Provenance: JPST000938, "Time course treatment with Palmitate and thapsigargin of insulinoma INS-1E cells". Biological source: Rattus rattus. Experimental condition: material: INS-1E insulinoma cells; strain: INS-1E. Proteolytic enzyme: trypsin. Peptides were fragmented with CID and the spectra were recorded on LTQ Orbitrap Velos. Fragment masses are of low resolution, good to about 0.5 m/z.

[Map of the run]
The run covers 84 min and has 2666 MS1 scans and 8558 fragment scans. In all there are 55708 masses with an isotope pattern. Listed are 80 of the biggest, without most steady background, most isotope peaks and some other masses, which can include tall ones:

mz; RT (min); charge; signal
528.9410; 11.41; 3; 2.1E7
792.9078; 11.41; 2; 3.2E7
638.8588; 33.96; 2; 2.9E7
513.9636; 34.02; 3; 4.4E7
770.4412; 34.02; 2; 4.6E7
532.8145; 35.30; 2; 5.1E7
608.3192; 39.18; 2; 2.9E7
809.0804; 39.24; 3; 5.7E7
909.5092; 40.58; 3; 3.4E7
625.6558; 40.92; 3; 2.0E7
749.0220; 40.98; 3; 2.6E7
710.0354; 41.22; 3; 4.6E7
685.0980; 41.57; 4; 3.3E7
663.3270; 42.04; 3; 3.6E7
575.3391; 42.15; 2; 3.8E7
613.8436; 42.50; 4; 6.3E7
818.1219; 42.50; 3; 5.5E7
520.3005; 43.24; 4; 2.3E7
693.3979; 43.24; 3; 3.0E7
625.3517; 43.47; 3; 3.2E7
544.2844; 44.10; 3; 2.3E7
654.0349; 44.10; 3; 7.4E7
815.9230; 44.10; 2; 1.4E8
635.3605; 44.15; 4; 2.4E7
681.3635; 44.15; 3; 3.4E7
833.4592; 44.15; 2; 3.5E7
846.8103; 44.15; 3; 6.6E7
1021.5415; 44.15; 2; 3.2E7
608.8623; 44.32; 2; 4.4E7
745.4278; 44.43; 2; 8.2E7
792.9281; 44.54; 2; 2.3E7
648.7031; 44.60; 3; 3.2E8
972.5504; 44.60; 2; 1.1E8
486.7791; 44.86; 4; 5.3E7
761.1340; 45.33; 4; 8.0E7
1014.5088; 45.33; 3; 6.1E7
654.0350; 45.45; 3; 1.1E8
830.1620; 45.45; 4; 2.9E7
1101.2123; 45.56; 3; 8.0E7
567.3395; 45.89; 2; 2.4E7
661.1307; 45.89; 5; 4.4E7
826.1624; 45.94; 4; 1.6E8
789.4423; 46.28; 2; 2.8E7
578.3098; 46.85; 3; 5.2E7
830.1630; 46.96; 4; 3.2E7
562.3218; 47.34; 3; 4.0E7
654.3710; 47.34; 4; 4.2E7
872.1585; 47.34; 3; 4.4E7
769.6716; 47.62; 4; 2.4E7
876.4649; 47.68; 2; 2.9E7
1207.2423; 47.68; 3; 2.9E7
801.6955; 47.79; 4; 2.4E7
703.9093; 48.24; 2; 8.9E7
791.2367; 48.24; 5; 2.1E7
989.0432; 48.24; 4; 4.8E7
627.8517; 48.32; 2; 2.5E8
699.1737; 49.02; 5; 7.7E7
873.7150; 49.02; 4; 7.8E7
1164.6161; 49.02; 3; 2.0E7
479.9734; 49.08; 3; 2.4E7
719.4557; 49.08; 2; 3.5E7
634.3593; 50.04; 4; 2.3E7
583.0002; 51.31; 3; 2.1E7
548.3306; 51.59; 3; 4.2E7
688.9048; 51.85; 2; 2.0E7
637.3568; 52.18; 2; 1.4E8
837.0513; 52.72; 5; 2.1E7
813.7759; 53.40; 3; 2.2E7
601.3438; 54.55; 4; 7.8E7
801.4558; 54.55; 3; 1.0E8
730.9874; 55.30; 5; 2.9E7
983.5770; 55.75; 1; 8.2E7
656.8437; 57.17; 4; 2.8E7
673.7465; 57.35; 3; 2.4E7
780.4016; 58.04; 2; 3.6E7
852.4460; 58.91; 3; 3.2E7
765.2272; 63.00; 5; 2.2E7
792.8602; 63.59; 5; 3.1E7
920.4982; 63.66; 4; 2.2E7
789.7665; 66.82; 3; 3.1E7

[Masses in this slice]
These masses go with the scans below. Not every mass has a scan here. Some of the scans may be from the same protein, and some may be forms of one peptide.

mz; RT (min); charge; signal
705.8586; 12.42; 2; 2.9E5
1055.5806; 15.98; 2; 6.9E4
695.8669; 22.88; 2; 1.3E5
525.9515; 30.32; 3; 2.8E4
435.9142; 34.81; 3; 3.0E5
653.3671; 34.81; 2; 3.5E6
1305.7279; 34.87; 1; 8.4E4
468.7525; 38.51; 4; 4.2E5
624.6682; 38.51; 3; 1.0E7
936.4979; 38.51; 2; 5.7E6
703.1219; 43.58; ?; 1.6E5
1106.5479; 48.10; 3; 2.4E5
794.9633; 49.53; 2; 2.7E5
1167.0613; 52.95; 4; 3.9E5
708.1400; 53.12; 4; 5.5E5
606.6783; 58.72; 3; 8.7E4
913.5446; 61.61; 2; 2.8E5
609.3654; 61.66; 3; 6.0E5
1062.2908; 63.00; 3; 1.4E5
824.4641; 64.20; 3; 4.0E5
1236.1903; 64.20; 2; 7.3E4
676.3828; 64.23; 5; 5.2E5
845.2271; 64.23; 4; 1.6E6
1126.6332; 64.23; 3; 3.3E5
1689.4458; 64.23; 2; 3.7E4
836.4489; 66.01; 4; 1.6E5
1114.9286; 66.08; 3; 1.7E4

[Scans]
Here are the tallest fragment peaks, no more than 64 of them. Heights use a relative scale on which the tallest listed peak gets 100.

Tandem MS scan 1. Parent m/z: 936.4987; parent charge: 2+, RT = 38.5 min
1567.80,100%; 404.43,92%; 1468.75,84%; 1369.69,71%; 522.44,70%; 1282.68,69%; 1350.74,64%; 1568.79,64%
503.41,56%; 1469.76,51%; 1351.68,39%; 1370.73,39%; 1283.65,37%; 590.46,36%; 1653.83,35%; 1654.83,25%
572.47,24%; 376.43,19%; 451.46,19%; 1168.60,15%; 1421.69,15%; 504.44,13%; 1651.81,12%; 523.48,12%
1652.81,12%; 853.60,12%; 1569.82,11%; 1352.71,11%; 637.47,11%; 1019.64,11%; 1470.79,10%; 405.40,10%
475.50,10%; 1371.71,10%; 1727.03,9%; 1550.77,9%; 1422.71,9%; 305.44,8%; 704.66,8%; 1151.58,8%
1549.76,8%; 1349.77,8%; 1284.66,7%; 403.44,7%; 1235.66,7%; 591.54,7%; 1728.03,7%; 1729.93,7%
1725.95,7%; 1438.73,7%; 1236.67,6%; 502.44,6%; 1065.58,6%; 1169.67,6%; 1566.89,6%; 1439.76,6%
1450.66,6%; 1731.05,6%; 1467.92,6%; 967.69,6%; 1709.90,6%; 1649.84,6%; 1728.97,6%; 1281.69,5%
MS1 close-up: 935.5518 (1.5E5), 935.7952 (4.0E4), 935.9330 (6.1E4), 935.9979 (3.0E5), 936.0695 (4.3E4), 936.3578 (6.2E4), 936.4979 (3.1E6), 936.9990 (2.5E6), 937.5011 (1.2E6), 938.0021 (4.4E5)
Peak identities: 451.46 is y(1) +K(itraq8) | 522.44 is y(2) +A | 637.47 is y(3) +D | 853.60 is y(5) +SE | 967.69 is y(6) +N | 1282.68 is y(8) +PW(diox) | 1369.69 is y(9) +S | 1468.75 is y(10) +V | 404.43 is b(1) +(itraq8)-V | 503.41 is b(2) +V | 590.46 is b(3) +S | 1019.64 is b(6) +PW(diox)N | 1235.66 is b(8) +SE | 1350.74 is b(9) +D | 1421.69 is b(10) +A | 1168.60 is y(7)-NH3 | 1450.66 is y(10)-H2O | 572.47 is b(3)-H2O | 376.43 is a(1) | 475.50 is a(2) or y(6)-H2O^2 | 405.40 is b(1) 13C | 523.48 is y(2) 13C | 591.54 is b(3) 13C | 1169.67 is y(7)-NH3 13C | 1236.67 is b(8) 13C | 1283.65 is y(8) 13C | 1351.68 is b(9) 13C | 1370.73 is y(9) 13C | 1422.71 is b(10) 13C | 1469.76 is y(10) 13C
Peptide call: (itraq8)-VVSPW(diox)NSEDAK(itraq8) (90%)
Source protein: Pyruvate dehydrogenase E1 component subunit beta, mitochondrial (Pdhb, P49432, Rattus norvegicus)

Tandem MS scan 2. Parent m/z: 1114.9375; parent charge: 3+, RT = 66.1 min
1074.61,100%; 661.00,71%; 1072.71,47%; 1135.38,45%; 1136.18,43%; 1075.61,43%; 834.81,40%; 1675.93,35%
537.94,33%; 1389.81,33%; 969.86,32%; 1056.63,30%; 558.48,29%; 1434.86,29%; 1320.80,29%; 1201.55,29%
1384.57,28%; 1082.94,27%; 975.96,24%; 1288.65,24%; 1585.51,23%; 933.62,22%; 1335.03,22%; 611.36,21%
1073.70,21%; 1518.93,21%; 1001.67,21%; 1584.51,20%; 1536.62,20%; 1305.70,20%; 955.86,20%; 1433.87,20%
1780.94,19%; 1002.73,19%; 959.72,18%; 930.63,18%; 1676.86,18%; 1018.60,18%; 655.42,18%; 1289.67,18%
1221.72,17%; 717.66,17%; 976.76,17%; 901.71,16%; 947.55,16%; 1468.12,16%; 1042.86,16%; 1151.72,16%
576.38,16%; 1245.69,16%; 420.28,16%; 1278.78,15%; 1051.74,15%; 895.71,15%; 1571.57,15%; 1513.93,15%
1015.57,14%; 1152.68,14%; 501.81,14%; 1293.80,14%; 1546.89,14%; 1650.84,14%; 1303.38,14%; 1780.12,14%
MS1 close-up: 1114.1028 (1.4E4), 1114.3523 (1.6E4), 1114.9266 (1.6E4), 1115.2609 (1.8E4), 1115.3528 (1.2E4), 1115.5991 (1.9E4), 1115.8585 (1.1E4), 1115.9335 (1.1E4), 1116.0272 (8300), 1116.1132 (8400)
Peak identities: 558.48 is y(4) | 947.55 is y(7) +FIE | 1018.60 is y(8) +A | 1305.70 is y(11) +SEA | 834.81 is y(14)^2 +NFT | 955.86 is y(16)^2 +LE | 1135.38 is y(19)^2 +FVL | 1335.03 is y(23)^2 | 420.28 is b(1) +(itraq8)-D | 576.38 is b(2) +R | 959.72 is b(6) | 1074.61 is b(7) +D | 537.94 is b(7)^2 | 1221.72 is b(8) +F | 611.36 is b(8)^2 | 1320.80 is b(9) +V | 661.00 is b(9)^2 | 1433.87 is b(10) +L | 717.66 is b(10)^2 | 1546.89 is b(11) +L | 1675.93 is b(12) +E | 895.71 is b(13)^2 +N | 930.63 is y(7)-NH3 | 1001.67 is y(8)-NH3 | 1072.71 is y(9)-NH3 | 1288.65 is y(11)-NH3 | 1389.81 is y(12)-NH3 | 1056.63 is b(7)-H2O | 1518.93 is a(11) | 1384.57 is y(24)^2 or b(22)-H2O^2 | 1073.70 is y(9)-NH3 13C | 1075.61 is b(7) 13C | 1289.67 is y(11)-NH3 13C | 1676.86 is b(12) 13C
Peptide call: (itraq8)-DRVGVQDFVLLENFTSEAAFIENLRR (90%)
Source protein: Unconventional myosin-Ic (Myo1c, Q63355, Rattus norvegicus)

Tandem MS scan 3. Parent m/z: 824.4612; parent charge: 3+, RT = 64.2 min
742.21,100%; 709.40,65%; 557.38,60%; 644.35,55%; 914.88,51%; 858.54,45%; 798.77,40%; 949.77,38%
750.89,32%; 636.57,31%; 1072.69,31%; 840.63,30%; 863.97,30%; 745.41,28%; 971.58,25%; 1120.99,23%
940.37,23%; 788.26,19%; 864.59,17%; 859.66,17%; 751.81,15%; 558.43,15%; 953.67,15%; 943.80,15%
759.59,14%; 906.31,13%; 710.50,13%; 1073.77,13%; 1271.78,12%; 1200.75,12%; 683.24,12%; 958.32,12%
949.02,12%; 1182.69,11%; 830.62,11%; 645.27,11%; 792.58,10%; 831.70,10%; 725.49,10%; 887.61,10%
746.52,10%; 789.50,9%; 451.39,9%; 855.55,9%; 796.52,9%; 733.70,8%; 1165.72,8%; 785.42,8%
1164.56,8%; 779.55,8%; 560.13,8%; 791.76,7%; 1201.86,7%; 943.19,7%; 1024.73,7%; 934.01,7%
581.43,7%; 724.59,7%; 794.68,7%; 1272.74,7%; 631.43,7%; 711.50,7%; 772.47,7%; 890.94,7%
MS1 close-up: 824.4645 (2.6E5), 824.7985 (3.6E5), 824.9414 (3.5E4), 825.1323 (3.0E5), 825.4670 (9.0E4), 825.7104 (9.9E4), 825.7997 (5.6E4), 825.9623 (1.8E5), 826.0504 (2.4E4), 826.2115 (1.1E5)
Peak identities: 557.38 is y(5) | 644.35 is y(6) +S | 745.41 is y(7) +T | 858.54 is y(8) +L | 971.58 is y(9) +I | 636.57 is y(12)^2 +AQT | 759.59 is b(4) | 830.62 is b(5) +A | 750.89 is b(11)^2 | 863.97 is b(13)^2 +IL | 914.88 is b(14)^2 +T | 958.32 is b(15)^2 +S | 1120.99 is b(18)^2 +PEV | 953.67 is y(9)-H2O | 742.21 is b(11)-H2O^2 | 798.77 is b(12)-H2O^2 | 1072.69 is y(10) or b(7) | 1182.69 is y(11)-H2O or b(8)-H2O | 1200.75 is y(11) or b(8) | 1271.78 is y(12) or b(9) | 558.43 is y(5) 13C | 645.27 is y(6) 13C | 746.52 is y(7) 13C | 859.66 is y(8) 13C
Peptide call: (itraq8)-NLQVALEQAQTILTSPEVGR (99%)
Source protein: Spectrin repeat containing nuclear envelope protein 1 (Syne1, A0ABK0LEP2, Rattus norvegicus)

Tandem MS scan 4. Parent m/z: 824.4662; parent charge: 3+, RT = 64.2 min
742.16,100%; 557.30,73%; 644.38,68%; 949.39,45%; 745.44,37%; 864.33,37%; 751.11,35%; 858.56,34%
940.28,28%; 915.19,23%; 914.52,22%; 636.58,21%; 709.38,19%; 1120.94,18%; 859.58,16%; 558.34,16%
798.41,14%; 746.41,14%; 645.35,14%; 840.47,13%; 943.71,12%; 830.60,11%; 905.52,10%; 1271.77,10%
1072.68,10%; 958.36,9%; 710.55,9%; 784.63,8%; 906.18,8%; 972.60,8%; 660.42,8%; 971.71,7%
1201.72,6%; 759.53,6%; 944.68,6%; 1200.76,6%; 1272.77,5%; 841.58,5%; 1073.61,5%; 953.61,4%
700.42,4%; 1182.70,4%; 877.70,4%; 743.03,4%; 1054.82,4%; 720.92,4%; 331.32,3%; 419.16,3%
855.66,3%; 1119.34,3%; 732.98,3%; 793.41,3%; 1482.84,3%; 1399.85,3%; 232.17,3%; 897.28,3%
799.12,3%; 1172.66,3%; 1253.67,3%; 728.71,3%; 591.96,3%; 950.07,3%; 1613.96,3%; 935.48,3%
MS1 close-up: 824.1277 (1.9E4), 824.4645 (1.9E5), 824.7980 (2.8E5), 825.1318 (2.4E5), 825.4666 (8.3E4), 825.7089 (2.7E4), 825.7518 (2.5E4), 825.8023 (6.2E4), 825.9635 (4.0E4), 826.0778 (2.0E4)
Same precursor as scan 3 and at about the same time. Recurring here: that scan's b(15)^2, b(18)^2, y(5), y(6), y(7), y(8), y(9) and y(12)^2.
Peak identities: 232.17 is y(2) +GR | 331.32 is y(3) +V | 557.30 is y(5) +PE | 644.38 is y(6) +S | 745.44 is y(7) +T | 858.56 is y(8) +L | 971.71 is y(9) +I | 636.58 is y(12)^2 +AQT | 660.42 is b(3) +(itraq8)-NLQ | 759.53 is b(4) +V | 830.60 is b(5) +A | 943.71 is b(6) +L | 751.11 is b(11)^2 | 1613.96 is b(12) +I | 864.33 is b(13)^2 +L | 914.52 is b(14)^2 +T | 958.36 is b(15)^2 +S | 1120.94 is b(18)^2 +PEV | 840.47 is y(8)-H2O | 953.61 is y(9)-H2O | 1482.84 is b(11)-H2O | 742.16 is b(11)-H2O^2 | 798.41 is b(12)-H2O^2 | 905.52 is b(14)-H2O^2 | 949.39 is b(15)-H2O^2 | 1072.68 is y(10) or b(7) | 1271.77 is y(12) or b(9) | 558.34 is y(5) 13C | 645.35 is y(6) 13C | 746.41 is y(7) 13C | 859.58 is y(8) 13C | 944.68 is b(6) 13C
Peptide call: (itraq8)-NLQVALEQAQTILTSPEVGR (99%)
Source protein: Spectrin repeat containing nuclear envelope protein 1 (Syne1, A0ABK0LEP2, Rattus norvegicus)

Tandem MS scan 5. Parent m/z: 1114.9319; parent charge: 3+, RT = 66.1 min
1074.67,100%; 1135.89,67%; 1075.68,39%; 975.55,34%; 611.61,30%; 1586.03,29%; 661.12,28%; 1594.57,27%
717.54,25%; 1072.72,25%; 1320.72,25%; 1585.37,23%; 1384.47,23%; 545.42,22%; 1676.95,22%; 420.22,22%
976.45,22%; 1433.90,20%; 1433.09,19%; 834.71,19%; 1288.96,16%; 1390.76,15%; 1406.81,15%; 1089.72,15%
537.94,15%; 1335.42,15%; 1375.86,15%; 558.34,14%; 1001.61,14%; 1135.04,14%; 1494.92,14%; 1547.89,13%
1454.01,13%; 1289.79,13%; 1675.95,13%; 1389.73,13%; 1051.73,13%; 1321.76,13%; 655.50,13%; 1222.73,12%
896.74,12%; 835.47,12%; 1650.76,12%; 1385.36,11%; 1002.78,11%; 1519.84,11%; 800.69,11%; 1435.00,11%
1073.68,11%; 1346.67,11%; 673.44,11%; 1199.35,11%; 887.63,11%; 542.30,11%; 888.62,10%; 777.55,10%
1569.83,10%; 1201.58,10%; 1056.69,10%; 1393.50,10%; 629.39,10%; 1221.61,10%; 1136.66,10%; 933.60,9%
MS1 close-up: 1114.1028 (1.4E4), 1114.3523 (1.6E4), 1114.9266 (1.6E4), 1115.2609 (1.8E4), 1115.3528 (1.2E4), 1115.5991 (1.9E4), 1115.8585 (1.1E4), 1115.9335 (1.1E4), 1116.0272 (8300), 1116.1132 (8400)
The same precursor as scan 2 and at about the same time. Recurring here: that scan's b(9), b(9)^2, b(10), b(10)^2, b(12), y(4), y(14)^2 and y(19)^2.
Peak identities: 558.34 is y(4) | 800.69 is y(6) +IE | 1089.72 is y(9) +AAF | 545.42 is y(9)^2 | 1406.81 is y(12) +TSE | 777.55 is y(13)^2 +F | 834.71 is y(14)^2 +N | 1135.04 is y(19)^2 | 975.55 is y(25)^3 | 420.22 is b(1) +(itraq8)-D | 1074.67 is b(7) | 537.94 is b(7)^2 | 1221.61 is b(8) +F | 611.61 is b(8)^2 | 1320.72 is b(9) +V | 661.12 is b(9)^2 | 1433.90 is b(10) +L | 717.54 is b(10)^2 | 1675.95 is b(12) +LE | 1393.50 is b(22)^2 | 1001.61 is y(8)-NH3 | 1056.69 is b(7)-H2O | 1384.47 is y(24)^2 or b(22)-H2O^2 | 1002.78 is y(8)-NH3 13C | 1075.68 is b(7) 13C | 1321.76 is b(9) 13C | 1435.00 is b(10) 13C
Peptide call: (itraq8)-DRVGVQDFVLLENFTSEAAFIENLRR (90%)
Source protein: Unconventional myosin-Ic (Myo1c, Q63355, Rattus norvegicus)

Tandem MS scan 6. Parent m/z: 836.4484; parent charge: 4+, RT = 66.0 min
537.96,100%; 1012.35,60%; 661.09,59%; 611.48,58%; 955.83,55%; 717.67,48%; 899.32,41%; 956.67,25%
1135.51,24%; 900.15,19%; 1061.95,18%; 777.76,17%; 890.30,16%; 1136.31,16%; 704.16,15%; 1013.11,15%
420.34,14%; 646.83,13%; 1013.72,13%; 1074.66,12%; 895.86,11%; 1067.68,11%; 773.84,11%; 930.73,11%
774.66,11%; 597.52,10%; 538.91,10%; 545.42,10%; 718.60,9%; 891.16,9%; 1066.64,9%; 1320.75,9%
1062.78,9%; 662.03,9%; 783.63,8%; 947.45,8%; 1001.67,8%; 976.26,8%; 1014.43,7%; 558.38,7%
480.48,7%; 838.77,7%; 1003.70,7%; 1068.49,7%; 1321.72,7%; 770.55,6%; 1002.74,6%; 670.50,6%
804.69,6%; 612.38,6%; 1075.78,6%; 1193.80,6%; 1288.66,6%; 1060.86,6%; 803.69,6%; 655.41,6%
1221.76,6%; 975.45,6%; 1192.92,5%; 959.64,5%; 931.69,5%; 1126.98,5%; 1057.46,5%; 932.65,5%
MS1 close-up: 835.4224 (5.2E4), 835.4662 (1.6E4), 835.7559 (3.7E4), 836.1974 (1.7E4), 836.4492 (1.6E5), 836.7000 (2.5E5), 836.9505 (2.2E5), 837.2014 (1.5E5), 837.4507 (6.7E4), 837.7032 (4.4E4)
Same neutral mass as scan 5, in a different charge state and at about the same time. The peaks in common include that scan's b(8), b(8)^2, b(9), b(9)^2, b(10)^2, y(9)^2, y(13)^2 and y(19)^2.
Peak identities: 947.45 is y(7) | 545.42 is y(9)^2 +AA | 704.16 is y(12)^2 +TSE | 777.76 is y(13)^2 +F | 899.32 is y(15)^2 +EN | 955.83 is y(16)^2 +L | 1012.35 is y(17)^2 +L | 1061.95 is y(18)^2 +V | 1135.51 is y(19)^2 +F | 1192.92 is y(20)^2 +D | 420.34 is b(1) +(itraq8)-D | 959.64 is b(6) | 480.48 is b(6)^2 | 1074.66 is b(7) +D | 537.96 is b(7)^2 | 1221.76 is b(8) +F | 611.48 is b(8)^2 | 1320.75 is b(9) +V | 661.09 is b(9)^2 | 717.67 is b(10)^2 +L | 773.84 is b(11)^2 +L | 895.86 is b(13)^2 +EN | 1288.66 is y(11)-NH3 | 1057.46 is b(7)-NH3 | 1075.78 is b(7) 13C | 1321.72 is b(9) 13C
Peptide call: (itraq8)-DRVGVQDFVLLENFTSEAAFIENLRR (99%)
Source protein: Unconventional myosin-Ic (Myo1c, Q63355, Rattus norvegicus)

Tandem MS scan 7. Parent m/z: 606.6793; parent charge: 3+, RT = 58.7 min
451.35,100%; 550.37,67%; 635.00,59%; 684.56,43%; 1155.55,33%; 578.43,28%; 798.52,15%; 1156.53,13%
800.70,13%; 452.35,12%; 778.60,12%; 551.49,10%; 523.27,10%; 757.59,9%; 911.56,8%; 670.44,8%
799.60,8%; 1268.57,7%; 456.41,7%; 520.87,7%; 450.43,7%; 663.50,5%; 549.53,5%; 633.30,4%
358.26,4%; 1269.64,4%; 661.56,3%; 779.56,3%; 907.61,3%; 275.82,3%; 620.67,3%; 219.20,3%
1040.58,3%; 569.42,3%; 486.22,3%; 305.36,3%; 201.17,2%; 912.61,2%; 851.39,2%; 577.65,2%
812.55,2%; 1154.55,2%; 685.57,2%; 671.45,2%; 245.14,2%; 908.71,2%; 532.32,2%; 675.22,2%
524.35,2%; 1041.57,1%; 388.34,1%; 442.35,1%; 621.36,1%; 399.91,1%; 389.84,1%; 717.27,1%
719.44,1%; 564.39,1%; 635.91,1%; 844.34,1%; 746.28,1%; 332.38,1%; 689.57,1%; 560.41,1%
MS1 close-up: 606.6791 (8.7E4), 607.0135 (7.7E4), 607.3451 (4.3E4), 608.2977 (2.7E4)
Peak identities: 451.35 is y(1) +K(itraq8) | 550.37 is y(2) +V | 275.82 is y(2)^2 | 663.50 is y(3) +L | 778.60 is y(4) +D | 907.61 is y(5) +E | 523.27 is b(1) +(itraq8)-W(diox) | 670.44 is b(2) +F | 798.52 is b(3) +Q | 911.56 is b(4) +L | 456.41 is b(4)^2 | 1040.58 is b(5) +E | 520.87 is b(5)^2 | 1155.55 is b(6) +D | 578.43 is b(6)^2 | 1268.57 is b(7) +L | 635.00 is b(7)^2 | 684.56 is b(8)^2 +V | 569.42 is b(6)-H2O^2 | 452.35 is y(1) 13C | 524.35 is b(1) 13C | 551.49 is y(2) 13C | 671.45 is b(2) 13C | 779.56 is y(4) 13C | 799.60 is b(3) 13C | 908.71 is y(5) 13C | 912.61 is b(4) 13C | 1041.57 is b(5) 13C | 1156.53 is b(6) 13C | 1269.64 is b(7) 13C
Peptide call: (itraq8)-W(diox)FQLEDLVK(itraq8) (90%)
Source protein: Spectrin repeat containing nuclear envelope protein 1 (Syne1, A0ABK0LEP2, Rattus norvegicus)

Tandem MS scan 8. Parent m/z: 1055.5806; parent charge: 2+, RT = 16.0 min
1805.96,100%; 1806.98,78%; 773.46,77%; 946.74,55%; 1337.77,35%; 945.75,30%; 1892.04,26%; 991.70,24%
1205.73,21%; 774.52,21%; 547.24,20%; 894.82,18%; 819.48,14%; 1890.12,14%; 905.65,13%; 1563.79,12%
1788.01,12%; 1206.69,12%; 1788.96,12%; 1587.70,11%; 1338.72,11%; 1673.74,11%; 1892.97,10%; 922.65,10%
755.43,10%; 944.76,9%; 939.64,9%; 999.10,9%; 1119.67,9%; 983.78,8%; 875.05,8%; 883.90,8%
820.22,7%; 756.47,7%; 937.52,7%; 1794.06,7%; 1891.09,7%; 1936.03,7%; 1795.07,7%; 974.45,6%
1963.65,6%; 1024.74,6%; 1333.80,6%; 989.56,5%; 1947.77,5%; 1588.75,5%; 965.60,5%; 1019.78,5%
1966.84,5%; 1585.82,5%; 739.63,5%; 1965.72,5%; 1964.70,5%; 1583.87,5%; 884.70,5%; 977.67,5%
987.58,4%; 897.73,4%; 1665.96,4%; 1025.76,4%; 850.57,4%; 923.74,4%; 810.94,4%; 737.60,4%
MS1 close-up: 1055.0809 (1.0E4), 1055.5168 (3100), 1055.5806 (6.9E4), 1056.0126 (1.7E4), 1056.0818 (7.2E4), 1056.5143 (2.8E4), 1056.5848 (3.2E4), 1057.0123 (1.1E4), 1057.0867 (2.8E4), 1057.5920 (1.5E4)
Peak identities: 547.24 is y(5) | 773.46 is y(7) +PE | 1205.73 is y(8) +K(itraq8) | 819.48 is y(9)^2 +K(itraq8) | 999.10 is y(12)^2 +TEE | 905.65 is b(5) | 1337.77 is b(6) +K(itraq8) | 1563.79 is b(8) +PE | 1794.06 is b(10) +TE | 1936.03 is b(12) +AA | 755.43 is y(7)-H2O | 875.05 is y(10)-H2O^2 | 939.64 is y(11)-H2O^2 | 774.52 is y(7) 13C | 1206.69 is y(8) 13C | 1338.72 is b(6) 13C | 1795.07 is b(10) 13C
Peptide call: (ac)-ATEEK(itraq8)K(itraq8)PETEAAR (99%)
Source protein: WD repeat-containing protein 5 (Wdr5, Q498M4, Rattus norvegicus)

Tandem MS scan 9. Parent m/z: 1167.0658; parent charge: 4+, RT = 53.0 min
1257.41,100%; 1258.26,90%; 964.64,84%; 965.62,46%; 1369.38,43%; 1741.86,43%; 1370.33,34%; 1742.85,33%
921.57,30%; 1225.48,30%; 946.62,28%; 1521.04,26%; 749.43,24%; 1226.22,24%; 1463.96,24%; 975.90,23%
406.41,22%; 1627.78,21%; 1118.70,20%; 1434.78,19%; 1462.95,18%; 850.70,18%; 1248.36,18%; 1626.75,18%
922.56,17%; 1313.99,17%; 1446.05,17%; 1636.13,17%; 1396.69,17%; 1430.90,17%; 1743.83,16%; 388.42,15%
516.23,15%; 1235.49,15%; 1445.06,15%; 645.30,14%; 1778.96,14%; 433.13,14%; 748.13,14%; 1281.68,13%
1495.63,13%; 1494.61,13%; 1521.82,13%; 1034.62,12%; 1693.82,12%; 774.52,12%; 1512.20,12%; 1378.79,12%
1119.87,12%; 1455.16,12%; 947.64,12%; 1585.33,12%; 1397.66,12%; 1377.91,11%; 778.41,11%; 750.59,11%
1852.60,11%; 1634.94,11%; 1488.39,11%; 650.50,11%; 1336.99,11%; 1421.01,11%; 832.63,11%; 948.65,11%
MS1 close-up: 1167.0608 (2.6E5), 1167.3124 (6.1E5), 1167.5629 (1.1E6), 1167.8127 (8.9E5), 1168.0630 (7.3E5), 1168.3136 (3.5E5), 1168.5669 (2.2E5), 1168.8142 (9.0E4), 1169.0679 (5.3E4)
Peak identities: 516.23 is y(4) | 645.30 is y(5) +E | 774.52 is y(6) +E | 921.57 is y(7) +F | 1034.62 is y(8) +I | 1494.61 is y(12) | 1257.41 is y(22)^2 | 1313.99 is y(23)^2 +L | 1377.91 is y(24)^2 +Q | 1462.95 is y(26)^2 +GI | 975.90 is y(26)^3 | 1634.94 is y(29)^2 +TEN | 406.41 is b(1) +(itraq8)-T | 650.50 is b(3) +PF | 850.70 is b(5) +VT | 964.64 is b(6) +N | 1118.70 is b(8) +PG | 1281.68 is b(9) +Y | 1396.69 is b(10) +D | 1626.75 is b(12) +TE | 946.62 is b(6)-H2O | 1378.79 is b(10)-H2O | 749.43 is b(4) or b(11)^2 | 832.63 is b(5)-H2O or y(22)-H2O^3 | 922.56 is y(7) 13C | 965.62 is b(6) 13C | 1119.87 is b(8) 13C | 1397.66 is b(10) 13C | 1495.63 is y(12) 13C | 1627.78 is b(12) 13C
Peptide call: (itraq8)-TPFVTNPGYDTENGIQLPGTSHQQPSVGQQM(ox)IFEEHGFR via the M+1 peak (35%); alternatively (itraq8)-TPFVTNPGYDTEN(deam)GIQLPGTSHQQPSVGQQM(ox)IFEEHGFR (25%)
A deamidated peptide is hard to tell from a heavier isotope of the unmodified one.
Source protein: Fibronectin (Fn1, P04937, Rattus norvegicus), if the peptide is right

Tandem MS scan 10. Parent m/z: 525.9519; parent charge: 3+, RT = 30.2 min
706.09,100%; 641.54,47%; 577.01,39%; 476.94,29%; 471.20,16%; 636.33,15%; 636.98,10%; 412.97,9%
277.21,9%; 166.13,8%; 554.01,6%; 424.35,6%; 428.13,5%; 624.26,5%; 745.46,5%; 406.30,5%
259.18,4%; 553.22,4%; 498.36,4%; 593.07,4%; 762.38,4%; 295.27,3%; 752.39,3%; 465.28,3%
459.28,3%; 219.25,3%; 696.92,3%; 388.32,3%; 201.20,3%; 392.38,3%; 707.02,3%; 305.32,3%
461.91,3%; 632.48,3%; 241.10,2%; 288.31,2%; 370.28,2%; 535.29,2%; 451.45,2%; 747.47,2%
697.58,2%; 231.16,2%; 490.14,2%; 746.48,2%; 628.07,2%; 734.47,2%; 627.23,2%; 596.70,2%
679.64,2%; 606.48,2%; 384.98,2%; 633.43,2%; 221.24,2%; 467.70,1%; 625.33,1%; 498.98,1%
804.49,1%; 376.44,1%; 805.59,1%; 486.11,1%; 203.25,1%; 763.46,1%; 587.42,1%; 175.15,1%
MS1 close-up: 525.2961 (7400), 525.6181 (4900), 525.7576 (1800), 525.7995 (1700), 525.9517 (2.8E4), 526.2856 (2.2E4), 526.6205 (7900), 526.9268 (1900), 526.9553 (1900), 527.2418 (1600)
Peak identities: 166.13 is y(1) +F | 295.27 is y(2) +E | 424.35 is y(3) +E | 553.22 is y(4) +E | 624.26 is y(5) +A | 752.39 is y(6) +Q | 593.07 is y(7)^2 +K(itraq8) | 392.38 is b(1) +(itraq8)-S | 412.97 is b(2)^2 +K(itraq8) | 476.94 is b(3)^2 +Q | 577.01 is b(5)^2 +AE | 641.54 is b(6)^2 +E | 706.09 is b(7)^2 +E | 277.21 is y(2)-H2O | 406.30 is y(3)-H2O | 535.29 is y(4)-H2O | 625.33 is y(5) 13C
Peptide call: (itraq8)-SK(itraq8)QAEEEF (99%)
Source protein: Threonine--tRNA ligase 1, cytoplasmic (Tars1, Q5XHY5, Rattus norvegicus)

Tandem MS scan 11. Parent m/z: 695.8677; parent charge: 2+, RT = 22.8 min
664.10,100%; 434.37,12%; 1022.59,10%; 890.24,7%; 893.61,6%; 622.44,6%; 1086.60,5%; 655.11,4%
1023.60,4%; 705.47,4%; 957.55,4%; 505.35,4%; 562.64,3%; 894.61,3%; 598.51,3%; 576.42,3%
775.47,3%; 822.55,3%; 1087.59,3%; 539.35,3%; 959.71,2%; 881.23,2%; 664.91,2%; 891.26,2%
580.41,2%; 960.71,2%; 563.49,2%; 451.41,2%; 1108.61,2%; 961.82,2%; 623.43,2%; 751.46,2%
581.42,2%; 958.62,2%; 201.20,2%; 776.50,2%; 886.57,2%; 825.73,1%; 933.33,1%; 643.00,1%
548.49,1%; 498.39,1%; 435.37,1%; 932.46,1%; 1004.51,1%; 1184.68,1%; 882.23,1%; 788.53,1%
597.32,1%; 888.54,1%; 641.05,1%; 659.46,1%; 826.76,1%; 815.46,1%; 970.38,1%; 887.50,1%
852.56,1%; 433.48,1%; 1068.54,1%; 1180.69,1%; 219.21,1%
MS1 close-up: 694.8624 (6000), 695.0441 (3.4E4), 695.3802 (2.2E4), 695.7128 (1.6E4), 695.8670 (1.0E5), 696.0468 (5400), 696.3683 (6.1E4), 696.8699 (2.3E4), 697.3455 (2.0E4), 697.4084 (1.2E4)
Peak identities: 539.35 is y(5) | 957.55 is y(9) | 434.37 is b(1) +(itraq8)-E | 505.35 is b(2) +A | 576.42 is b(3) +A | 705.47 is b(4) +E | 435.37 is b(1) 13C | 958.62 is y(9) 13C
Peptide call: (itraq8)-EAAEM(ox)PLGPR (90%)
Source protein: Spectrin repeat containing nuclear envelope protein 1 (Syne1, A0ABK0LEP2, Rattus norvegicus)

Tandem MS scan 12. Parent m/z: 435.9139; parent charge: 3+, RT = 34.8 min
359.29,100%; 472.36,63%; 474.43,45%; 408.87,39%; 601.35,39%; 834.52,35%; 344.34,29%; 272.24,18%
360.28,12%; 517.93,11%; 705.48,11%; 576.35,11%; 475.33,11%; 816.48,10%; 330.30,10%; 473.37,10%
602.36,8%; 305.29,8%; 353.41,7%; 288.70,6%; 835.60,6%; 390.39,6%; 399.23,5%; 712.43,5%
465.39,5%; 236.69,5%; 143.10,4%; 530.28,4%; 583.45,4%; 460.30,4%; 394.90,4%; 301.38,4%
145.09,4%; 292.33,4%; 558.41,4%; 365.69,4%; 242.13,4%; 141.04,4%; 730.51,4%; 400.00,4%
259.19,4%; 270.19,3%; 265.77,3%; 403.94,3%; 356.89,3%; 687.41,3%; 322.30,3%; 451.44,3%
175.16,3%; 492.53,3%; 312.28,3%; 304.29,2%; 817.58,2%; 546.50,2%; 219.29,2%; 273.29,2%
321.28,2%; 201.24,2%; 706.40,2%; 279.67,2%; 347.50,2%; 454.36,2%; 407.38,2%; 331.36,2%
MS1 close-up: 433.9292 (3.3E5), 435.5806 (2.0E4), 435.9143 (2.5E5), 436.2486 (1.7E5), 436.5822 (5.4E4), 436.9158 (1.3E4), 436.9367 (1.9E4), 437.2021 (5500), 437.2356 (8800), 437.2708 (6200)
Peak identities: 175.16 is y(1) +R | 272.24 is y(2) +P | 359.29 is y(3) +S | 472.36 is y(4) +I | 236.69 is y(4)^2 | 601.35 is y(5) +E | 301.38 is y(5)^2 | 730.51 is y(6) +E | 576.35 is b(3) +(itraq8)-LGT | 705.48 is b(4) +E | 834.52 is b(5) +E | 474.43 is b(6)^2 +I | 517.93 is b(7)^2 +S | 712.43 is y(6)-H2O | 558.41 is b(3)-H2O | 687.41 is b(4)-H2O | 344.34 is b(4)-H2O^2 | 816.48 is b(5)-H2O | 408.87 is b(5)-H2O^2 | 390.39 is a(1) | 360.28 is y(3) 13C | 473.37 is y(4) 13C | 602.36 is y(5) 13C | 706.40 is b(4) 13C | 817.58 is b(5)-H2O 13C | 835.60 is b(5) 13C
Peptide call: (itraq8)-LGTEEISPR (99%)
Source protein: Unconventional myosin-Ic (Myo1c, Q63355, Rattus norvegicus)

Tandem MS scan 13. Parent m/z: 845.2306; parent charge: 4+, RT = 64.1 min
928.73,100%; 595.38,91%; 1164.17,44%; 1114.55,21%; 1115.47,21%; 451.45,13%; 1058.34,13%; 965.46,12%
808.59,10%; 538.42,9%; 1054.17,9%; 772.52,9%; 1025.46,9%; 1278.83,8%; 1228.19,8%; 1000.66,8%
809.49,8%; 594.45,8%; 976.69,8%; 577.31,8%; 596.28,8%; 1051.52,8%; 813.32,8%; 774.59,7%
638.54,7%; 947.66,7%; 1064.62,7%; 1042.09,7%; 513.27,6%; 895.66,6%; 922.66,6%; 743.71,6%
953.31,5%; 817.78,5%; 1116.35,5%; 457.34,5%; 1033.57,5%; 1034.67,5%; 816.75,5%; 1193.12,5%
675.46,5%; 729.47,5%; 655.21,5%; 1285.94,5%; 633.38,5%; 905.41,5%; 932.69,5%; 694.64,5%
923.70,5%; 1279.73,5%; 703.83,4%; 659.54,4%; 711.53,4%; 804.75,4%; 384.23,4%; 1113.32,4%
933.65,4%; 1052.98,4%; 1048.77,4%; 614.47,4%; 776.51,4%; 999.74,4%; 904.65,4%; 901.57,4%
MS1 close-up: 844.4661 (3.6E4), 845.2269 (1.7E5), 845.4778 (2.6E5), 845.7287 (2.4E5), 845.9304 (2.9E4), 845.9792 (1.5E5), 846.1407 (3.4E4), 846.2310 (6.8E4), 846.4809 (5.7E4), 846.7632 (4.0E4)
Peak identities: 451.45 is y(1) +K(itraq8) | 538.42 is y(2) +S | 595.38 is y(3) +G | 808.59 is y(5) +NV | 1051.52 is y(8) +GAD | 659.54 is b(3) +(itraq8)-IIQ | 772.52 is b(4) +L | 1000.66 is b(6) +LD | 1278.83 is b(8) +DY | 1058.34 is b(12)^2 | 1114.55 is b(13)^2 +I | 1164.17 is b(14)^2 +V | 1228.19 is b(16)^2 +GA | 1285.94 is b(17)^2 +D | 1033.57 is y(8)-H2O | 596.28 is y(3) 13C | 1279.73 is b(8) 13C
Peptide call: (itraq8)-IIQLLDDYPK(itraq8)C(cam)FIVGADNVGSK(itraq8) (90%)
Source protein: Large ribosomal subunit protein uL10 (Rplp0, P19945, Rattus norvegicus)

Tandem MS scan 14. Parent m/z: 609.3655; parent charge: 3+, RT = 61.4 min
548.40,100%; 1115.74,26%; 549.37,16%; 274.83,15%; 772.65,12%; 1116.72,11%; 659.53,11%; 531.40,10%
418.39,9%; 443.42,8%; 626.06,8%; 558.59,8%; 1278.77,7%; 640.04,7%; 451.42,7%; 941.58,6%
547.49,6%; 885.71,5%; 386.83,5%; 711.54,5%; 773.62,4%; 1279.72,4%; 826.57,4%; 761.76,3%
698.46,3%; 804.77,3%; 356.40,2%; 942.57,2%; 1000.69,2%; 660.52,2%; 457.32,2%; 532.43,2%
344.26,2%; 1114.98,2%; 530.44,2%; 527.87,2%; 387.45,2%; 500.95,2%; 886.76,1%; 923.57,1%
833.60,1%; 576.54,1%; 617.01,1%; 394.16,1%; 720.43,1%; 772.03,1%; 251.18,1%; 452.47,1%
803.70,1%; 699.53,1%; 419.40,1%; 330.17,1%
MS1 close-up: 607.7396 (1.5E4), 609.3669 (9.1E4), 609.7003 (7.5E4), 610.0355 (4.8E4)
Compared with scan 13, the neutral mass is about 1551.82 Da lighter. Shared peaks include scan 13's b(3), b(4), b(6), b(8) and y(1).
Peak identities: 451.42 is y(1) +K(itraq8) | 548.40 is y(2) +P | 274.83 is y(2)^2 | 711.54 is y(3) +Y | 356.40 is y(3)^2 | 826.57 is y(4) +D | 941.58 is y(5) +D | 418.39 is b(1) +(itraq8)-I | 659.53 is b(3) +IQ | 772.65 is b(4) +L | 386.83 is b(4)^2 | 885.71 is b(5) +L | 443.42 is b(5)^2 | 1000.69 is b(6) +D | 1115.74 is b(7) +D | 558.59 is b(7)^2 | 1278.77 is b(8) +Y | 531.40 is b(2) or y(2)-NH3 | 419.40 is b(1) 13C | 452.47 is y(1) 13C | 549.37 is y(2) 13C | 660.52 is b(3) 13C | 773.62 is b(4) 13C | 886.76 is b(5) 13C | 942.57 is y(5) 13C | 1116.72 is b(7) 13C | 1279.72 is b(8) 13C
Peptide call: (itraq8)-IIQLLDDYPK(itraq8) (99%)
Source protein: Large ribosomal subunit protein uL10 (Rplp0, P19945, Rattus norvegicus)

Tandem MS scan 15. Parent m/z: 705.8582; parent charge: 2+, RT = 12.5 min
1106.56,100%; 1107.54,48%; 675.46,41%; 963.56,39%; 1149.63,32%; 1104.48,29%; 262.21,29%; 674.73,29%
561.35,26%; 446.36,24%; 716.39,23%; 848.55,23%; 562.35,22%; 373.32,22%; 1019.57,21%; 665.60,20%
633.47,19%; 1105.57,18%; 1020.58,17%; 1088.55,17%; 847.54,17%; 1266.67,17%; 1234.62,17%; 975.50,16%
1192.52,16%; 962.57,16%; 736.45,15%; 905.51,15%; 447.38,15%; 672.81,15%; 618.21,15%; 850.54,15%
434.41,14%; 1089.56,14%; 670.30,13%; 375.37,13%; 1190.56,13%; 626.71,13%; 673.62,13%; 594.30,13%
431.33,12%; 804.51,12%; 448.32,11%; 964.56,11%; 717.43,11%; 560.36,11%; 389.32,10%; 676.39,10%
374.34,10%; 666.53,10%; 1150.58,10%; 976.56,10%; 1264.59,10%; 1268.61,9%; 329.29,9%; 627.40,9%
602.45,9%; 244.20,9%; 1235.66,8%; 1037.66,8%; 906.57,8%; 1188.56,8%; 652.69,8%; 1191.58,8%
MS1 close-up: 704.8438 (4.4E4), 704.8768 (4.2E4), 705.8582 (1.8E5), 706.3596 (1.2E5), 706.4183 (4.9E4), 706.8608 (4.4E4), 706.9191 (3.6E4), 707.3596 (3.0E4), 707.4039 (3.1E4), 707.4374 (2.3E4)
Peak identities: 262.21 is y(2) +SR | 448.32 is y(4) +GE | 561.35 is y(5) +L | 675.46 is y(6) +N | 804.51 is y(7) +E | 905.51 is y(8) +T | 1019.57 is y(9) +N | 736.45 is b(4) | 850.54 is b(5) +N | 963.56 is b(6) +L | 1149.63 is b(8) +GE | 244.20 is y(2)-H2O | 676.39 is y(6) 13C | 906.57 is y(8) 13C | 964.56 is b(6) 13C | 1150.58 is b(8) 13C
Peptide call: (itraq8)-SNTENLGESR (99%)
Source protein: Spectrin repeat containing nuclear envelope protein 1 (Syne1, A0ABK0LEP2, Rattus norvegicus)

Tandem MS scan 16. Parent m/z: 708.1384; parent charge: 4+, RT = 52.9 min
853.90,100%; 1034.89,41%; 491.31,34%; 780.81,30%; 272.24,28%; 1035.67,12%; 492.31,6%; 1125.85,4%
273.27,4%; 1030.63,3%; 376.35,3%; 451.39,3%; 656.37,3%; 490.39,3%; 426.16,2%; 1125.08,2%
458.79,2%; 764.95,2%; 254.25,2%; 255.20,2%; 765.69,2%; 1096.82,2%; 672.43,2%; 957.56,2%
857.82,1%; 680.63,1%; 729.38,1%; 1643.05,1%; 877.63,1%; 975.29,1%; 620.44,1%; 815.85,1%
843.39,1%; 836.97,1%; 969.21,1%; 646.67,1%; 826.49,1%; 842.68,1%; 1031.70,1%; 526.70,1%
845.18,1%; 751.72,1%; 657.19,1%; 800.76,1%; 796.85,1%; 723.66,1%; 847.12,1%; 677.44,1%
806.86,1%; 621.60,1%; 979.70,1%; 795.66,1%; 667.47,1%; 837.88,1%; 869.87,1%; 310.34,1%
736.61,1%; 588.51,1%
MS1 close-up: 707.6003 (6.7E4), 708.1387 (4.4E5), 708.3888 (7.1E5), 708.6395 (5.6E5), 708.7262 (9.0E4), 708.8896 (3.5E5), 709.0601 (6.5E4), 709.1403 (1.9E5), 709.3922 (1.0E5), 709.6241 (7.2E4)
Peak identities: 272.24 is y(2) +PR | 780.81 is y(22)^3 | 376.35 is b(1) +(itraq8)-A | 491.31 is b(2) +D | 458.79 is b(6)^2 | 656.37 is b(10)^2 | 764.95 is b(12)^2 +FA | 1125.08 is b(19)^2 | 853.90 is b(22)^3 +PPD | 1030.63 is y(10)-H2O | 492.31 is b(2) 13C | 1031.70 is y(10)-H2O 13C
Peptide call: (itraq8)-ADPGRDPLLAFAPRPAELGPPDPR (99%)
Source protein: Leucine zipper putative tumor suppressor 3 (Lzts3, Q8K1Q4, Rattus norvegicus)

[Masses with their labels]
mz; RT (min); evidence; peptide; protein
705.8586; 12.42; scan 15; (itraq8)-SNTENLGESR; Syne1
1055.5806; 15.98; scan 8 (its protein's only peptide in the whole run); (ac)-ATEEK(itraq8)K(itraq8)PETEAAR; Wdr5 (rests on one peptide)
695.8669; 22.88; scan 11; (itraq8)-EAAEM(ox)PLGPR; Syne1
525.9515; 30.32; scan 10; (itraq8)-SK(itraq8)QAEEEF; Tars1
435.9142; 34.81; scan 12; (itraq8)-LGTEEISPR; Myo1c
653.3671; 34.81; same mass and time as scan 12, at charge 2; (itraq8)-LGTEEISPR; Myo1c
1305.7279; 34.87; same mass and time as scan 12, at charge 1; (itraq8)-LGTEEISPR; Myo1c
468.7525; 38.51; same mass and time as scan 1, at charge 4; (itraq8)-VVSPW(diox)NSEDAK(itraq8); Pdhb
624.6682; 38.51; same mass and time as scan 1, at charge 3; (itraq8)-VVSPW(diox)NSEDAK(itraq8); Pdhb
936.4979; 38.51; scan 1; (itraq8)-VVSPW(diox)NSEDAK(itraq8); Pdhb
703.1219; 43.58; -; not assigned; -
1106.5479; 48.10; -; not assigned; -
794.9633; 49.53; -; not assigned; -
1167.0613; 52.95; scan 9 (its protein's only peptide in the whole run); (itraq8)-TPFVTNPGYDTENGIQLPGTSHQQPSVGQQM(ox)IFEEHGFR via the M+1 peak (only a guess); Fn1, if the peptide is right (rests on one peptide)
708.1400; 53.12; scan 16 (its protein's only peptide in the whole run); (itraq8)-ADPGRDPLLAFAPRPAELGPPDPR; Lzts3 (rests on one peptide)
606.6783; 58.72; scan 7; (itraq8)-W(diox)FQLEDLVK(itraq8); Syne1
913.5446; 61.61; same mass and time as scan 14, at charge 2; (itraq8)-IIQLLDDYPK(itraq8); Rplp0
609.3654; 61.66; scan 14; (itraq8)-IIQLLDDYPK(itraq8); Rplp0
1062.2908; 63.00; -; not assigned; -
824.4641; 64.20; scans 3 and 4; (itraq8)-NLQVALEQAQTILTSPEVGR; Syne1
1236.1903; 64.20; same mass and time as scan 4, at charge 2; (itraq8)-NLQVALEQAQTILTSPEVGR; Syne1
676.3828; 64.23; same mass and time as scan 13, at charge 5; (itraq8)-IIQLLDDYPK(itraq8)C(cam)FIVGADNVGSK(itraq8); Rplp0
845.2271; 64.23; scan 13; (itraq8)-IIQLLDDYPK(itraq8)C(cam)FIVGADNVGSK(itraq8); Rplp0
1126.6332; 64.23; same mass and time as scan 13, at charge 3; (itraq8)-IIQLLDDYPK(itraq8)C(cam)FIVGADNVGSK(itraq8); Rplp0
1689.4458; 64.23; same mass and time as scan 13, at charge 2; (itraq8)-IIQLLDDYPK(itraq8)C(cam)FIVGADNVGSK(itraq8); Rplp0
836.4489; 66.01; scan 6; (itraq8)-DRVGVQDFVLLENFTSEAAFIENLRR; Myo1c
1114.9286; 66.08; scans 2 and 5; (itraq8)-DRVGVQDFVLLENFTSEAAFIENLRR; Myo1c

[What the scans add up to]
- Scans 2, 5, 6 and 12: 2 peptides of Unconventional myosin-Ic (Myo1c, Q63355, Rattus norvegicus). These scans cover residues 25-50 and 882-890 of its 1044 residues.
- Scans 3, 4, 7, 11 and 15: 4 peptides of Spectrin repeat containing nuclear envelope protein 1 (Syne1, A0ABK0LEP2, Rattus norvegicus). These scans cover residues 1390-1399, 2526-2535, 4313-4321 and 5631-5650 of its 8820 residues.
- Scans 13 and 14: 2 peptides of Large ribosomal subunit protein uL10 (Rplp0, P19945, Rattus norvegicus). These scans cover residues 17-38 of its 317 residues.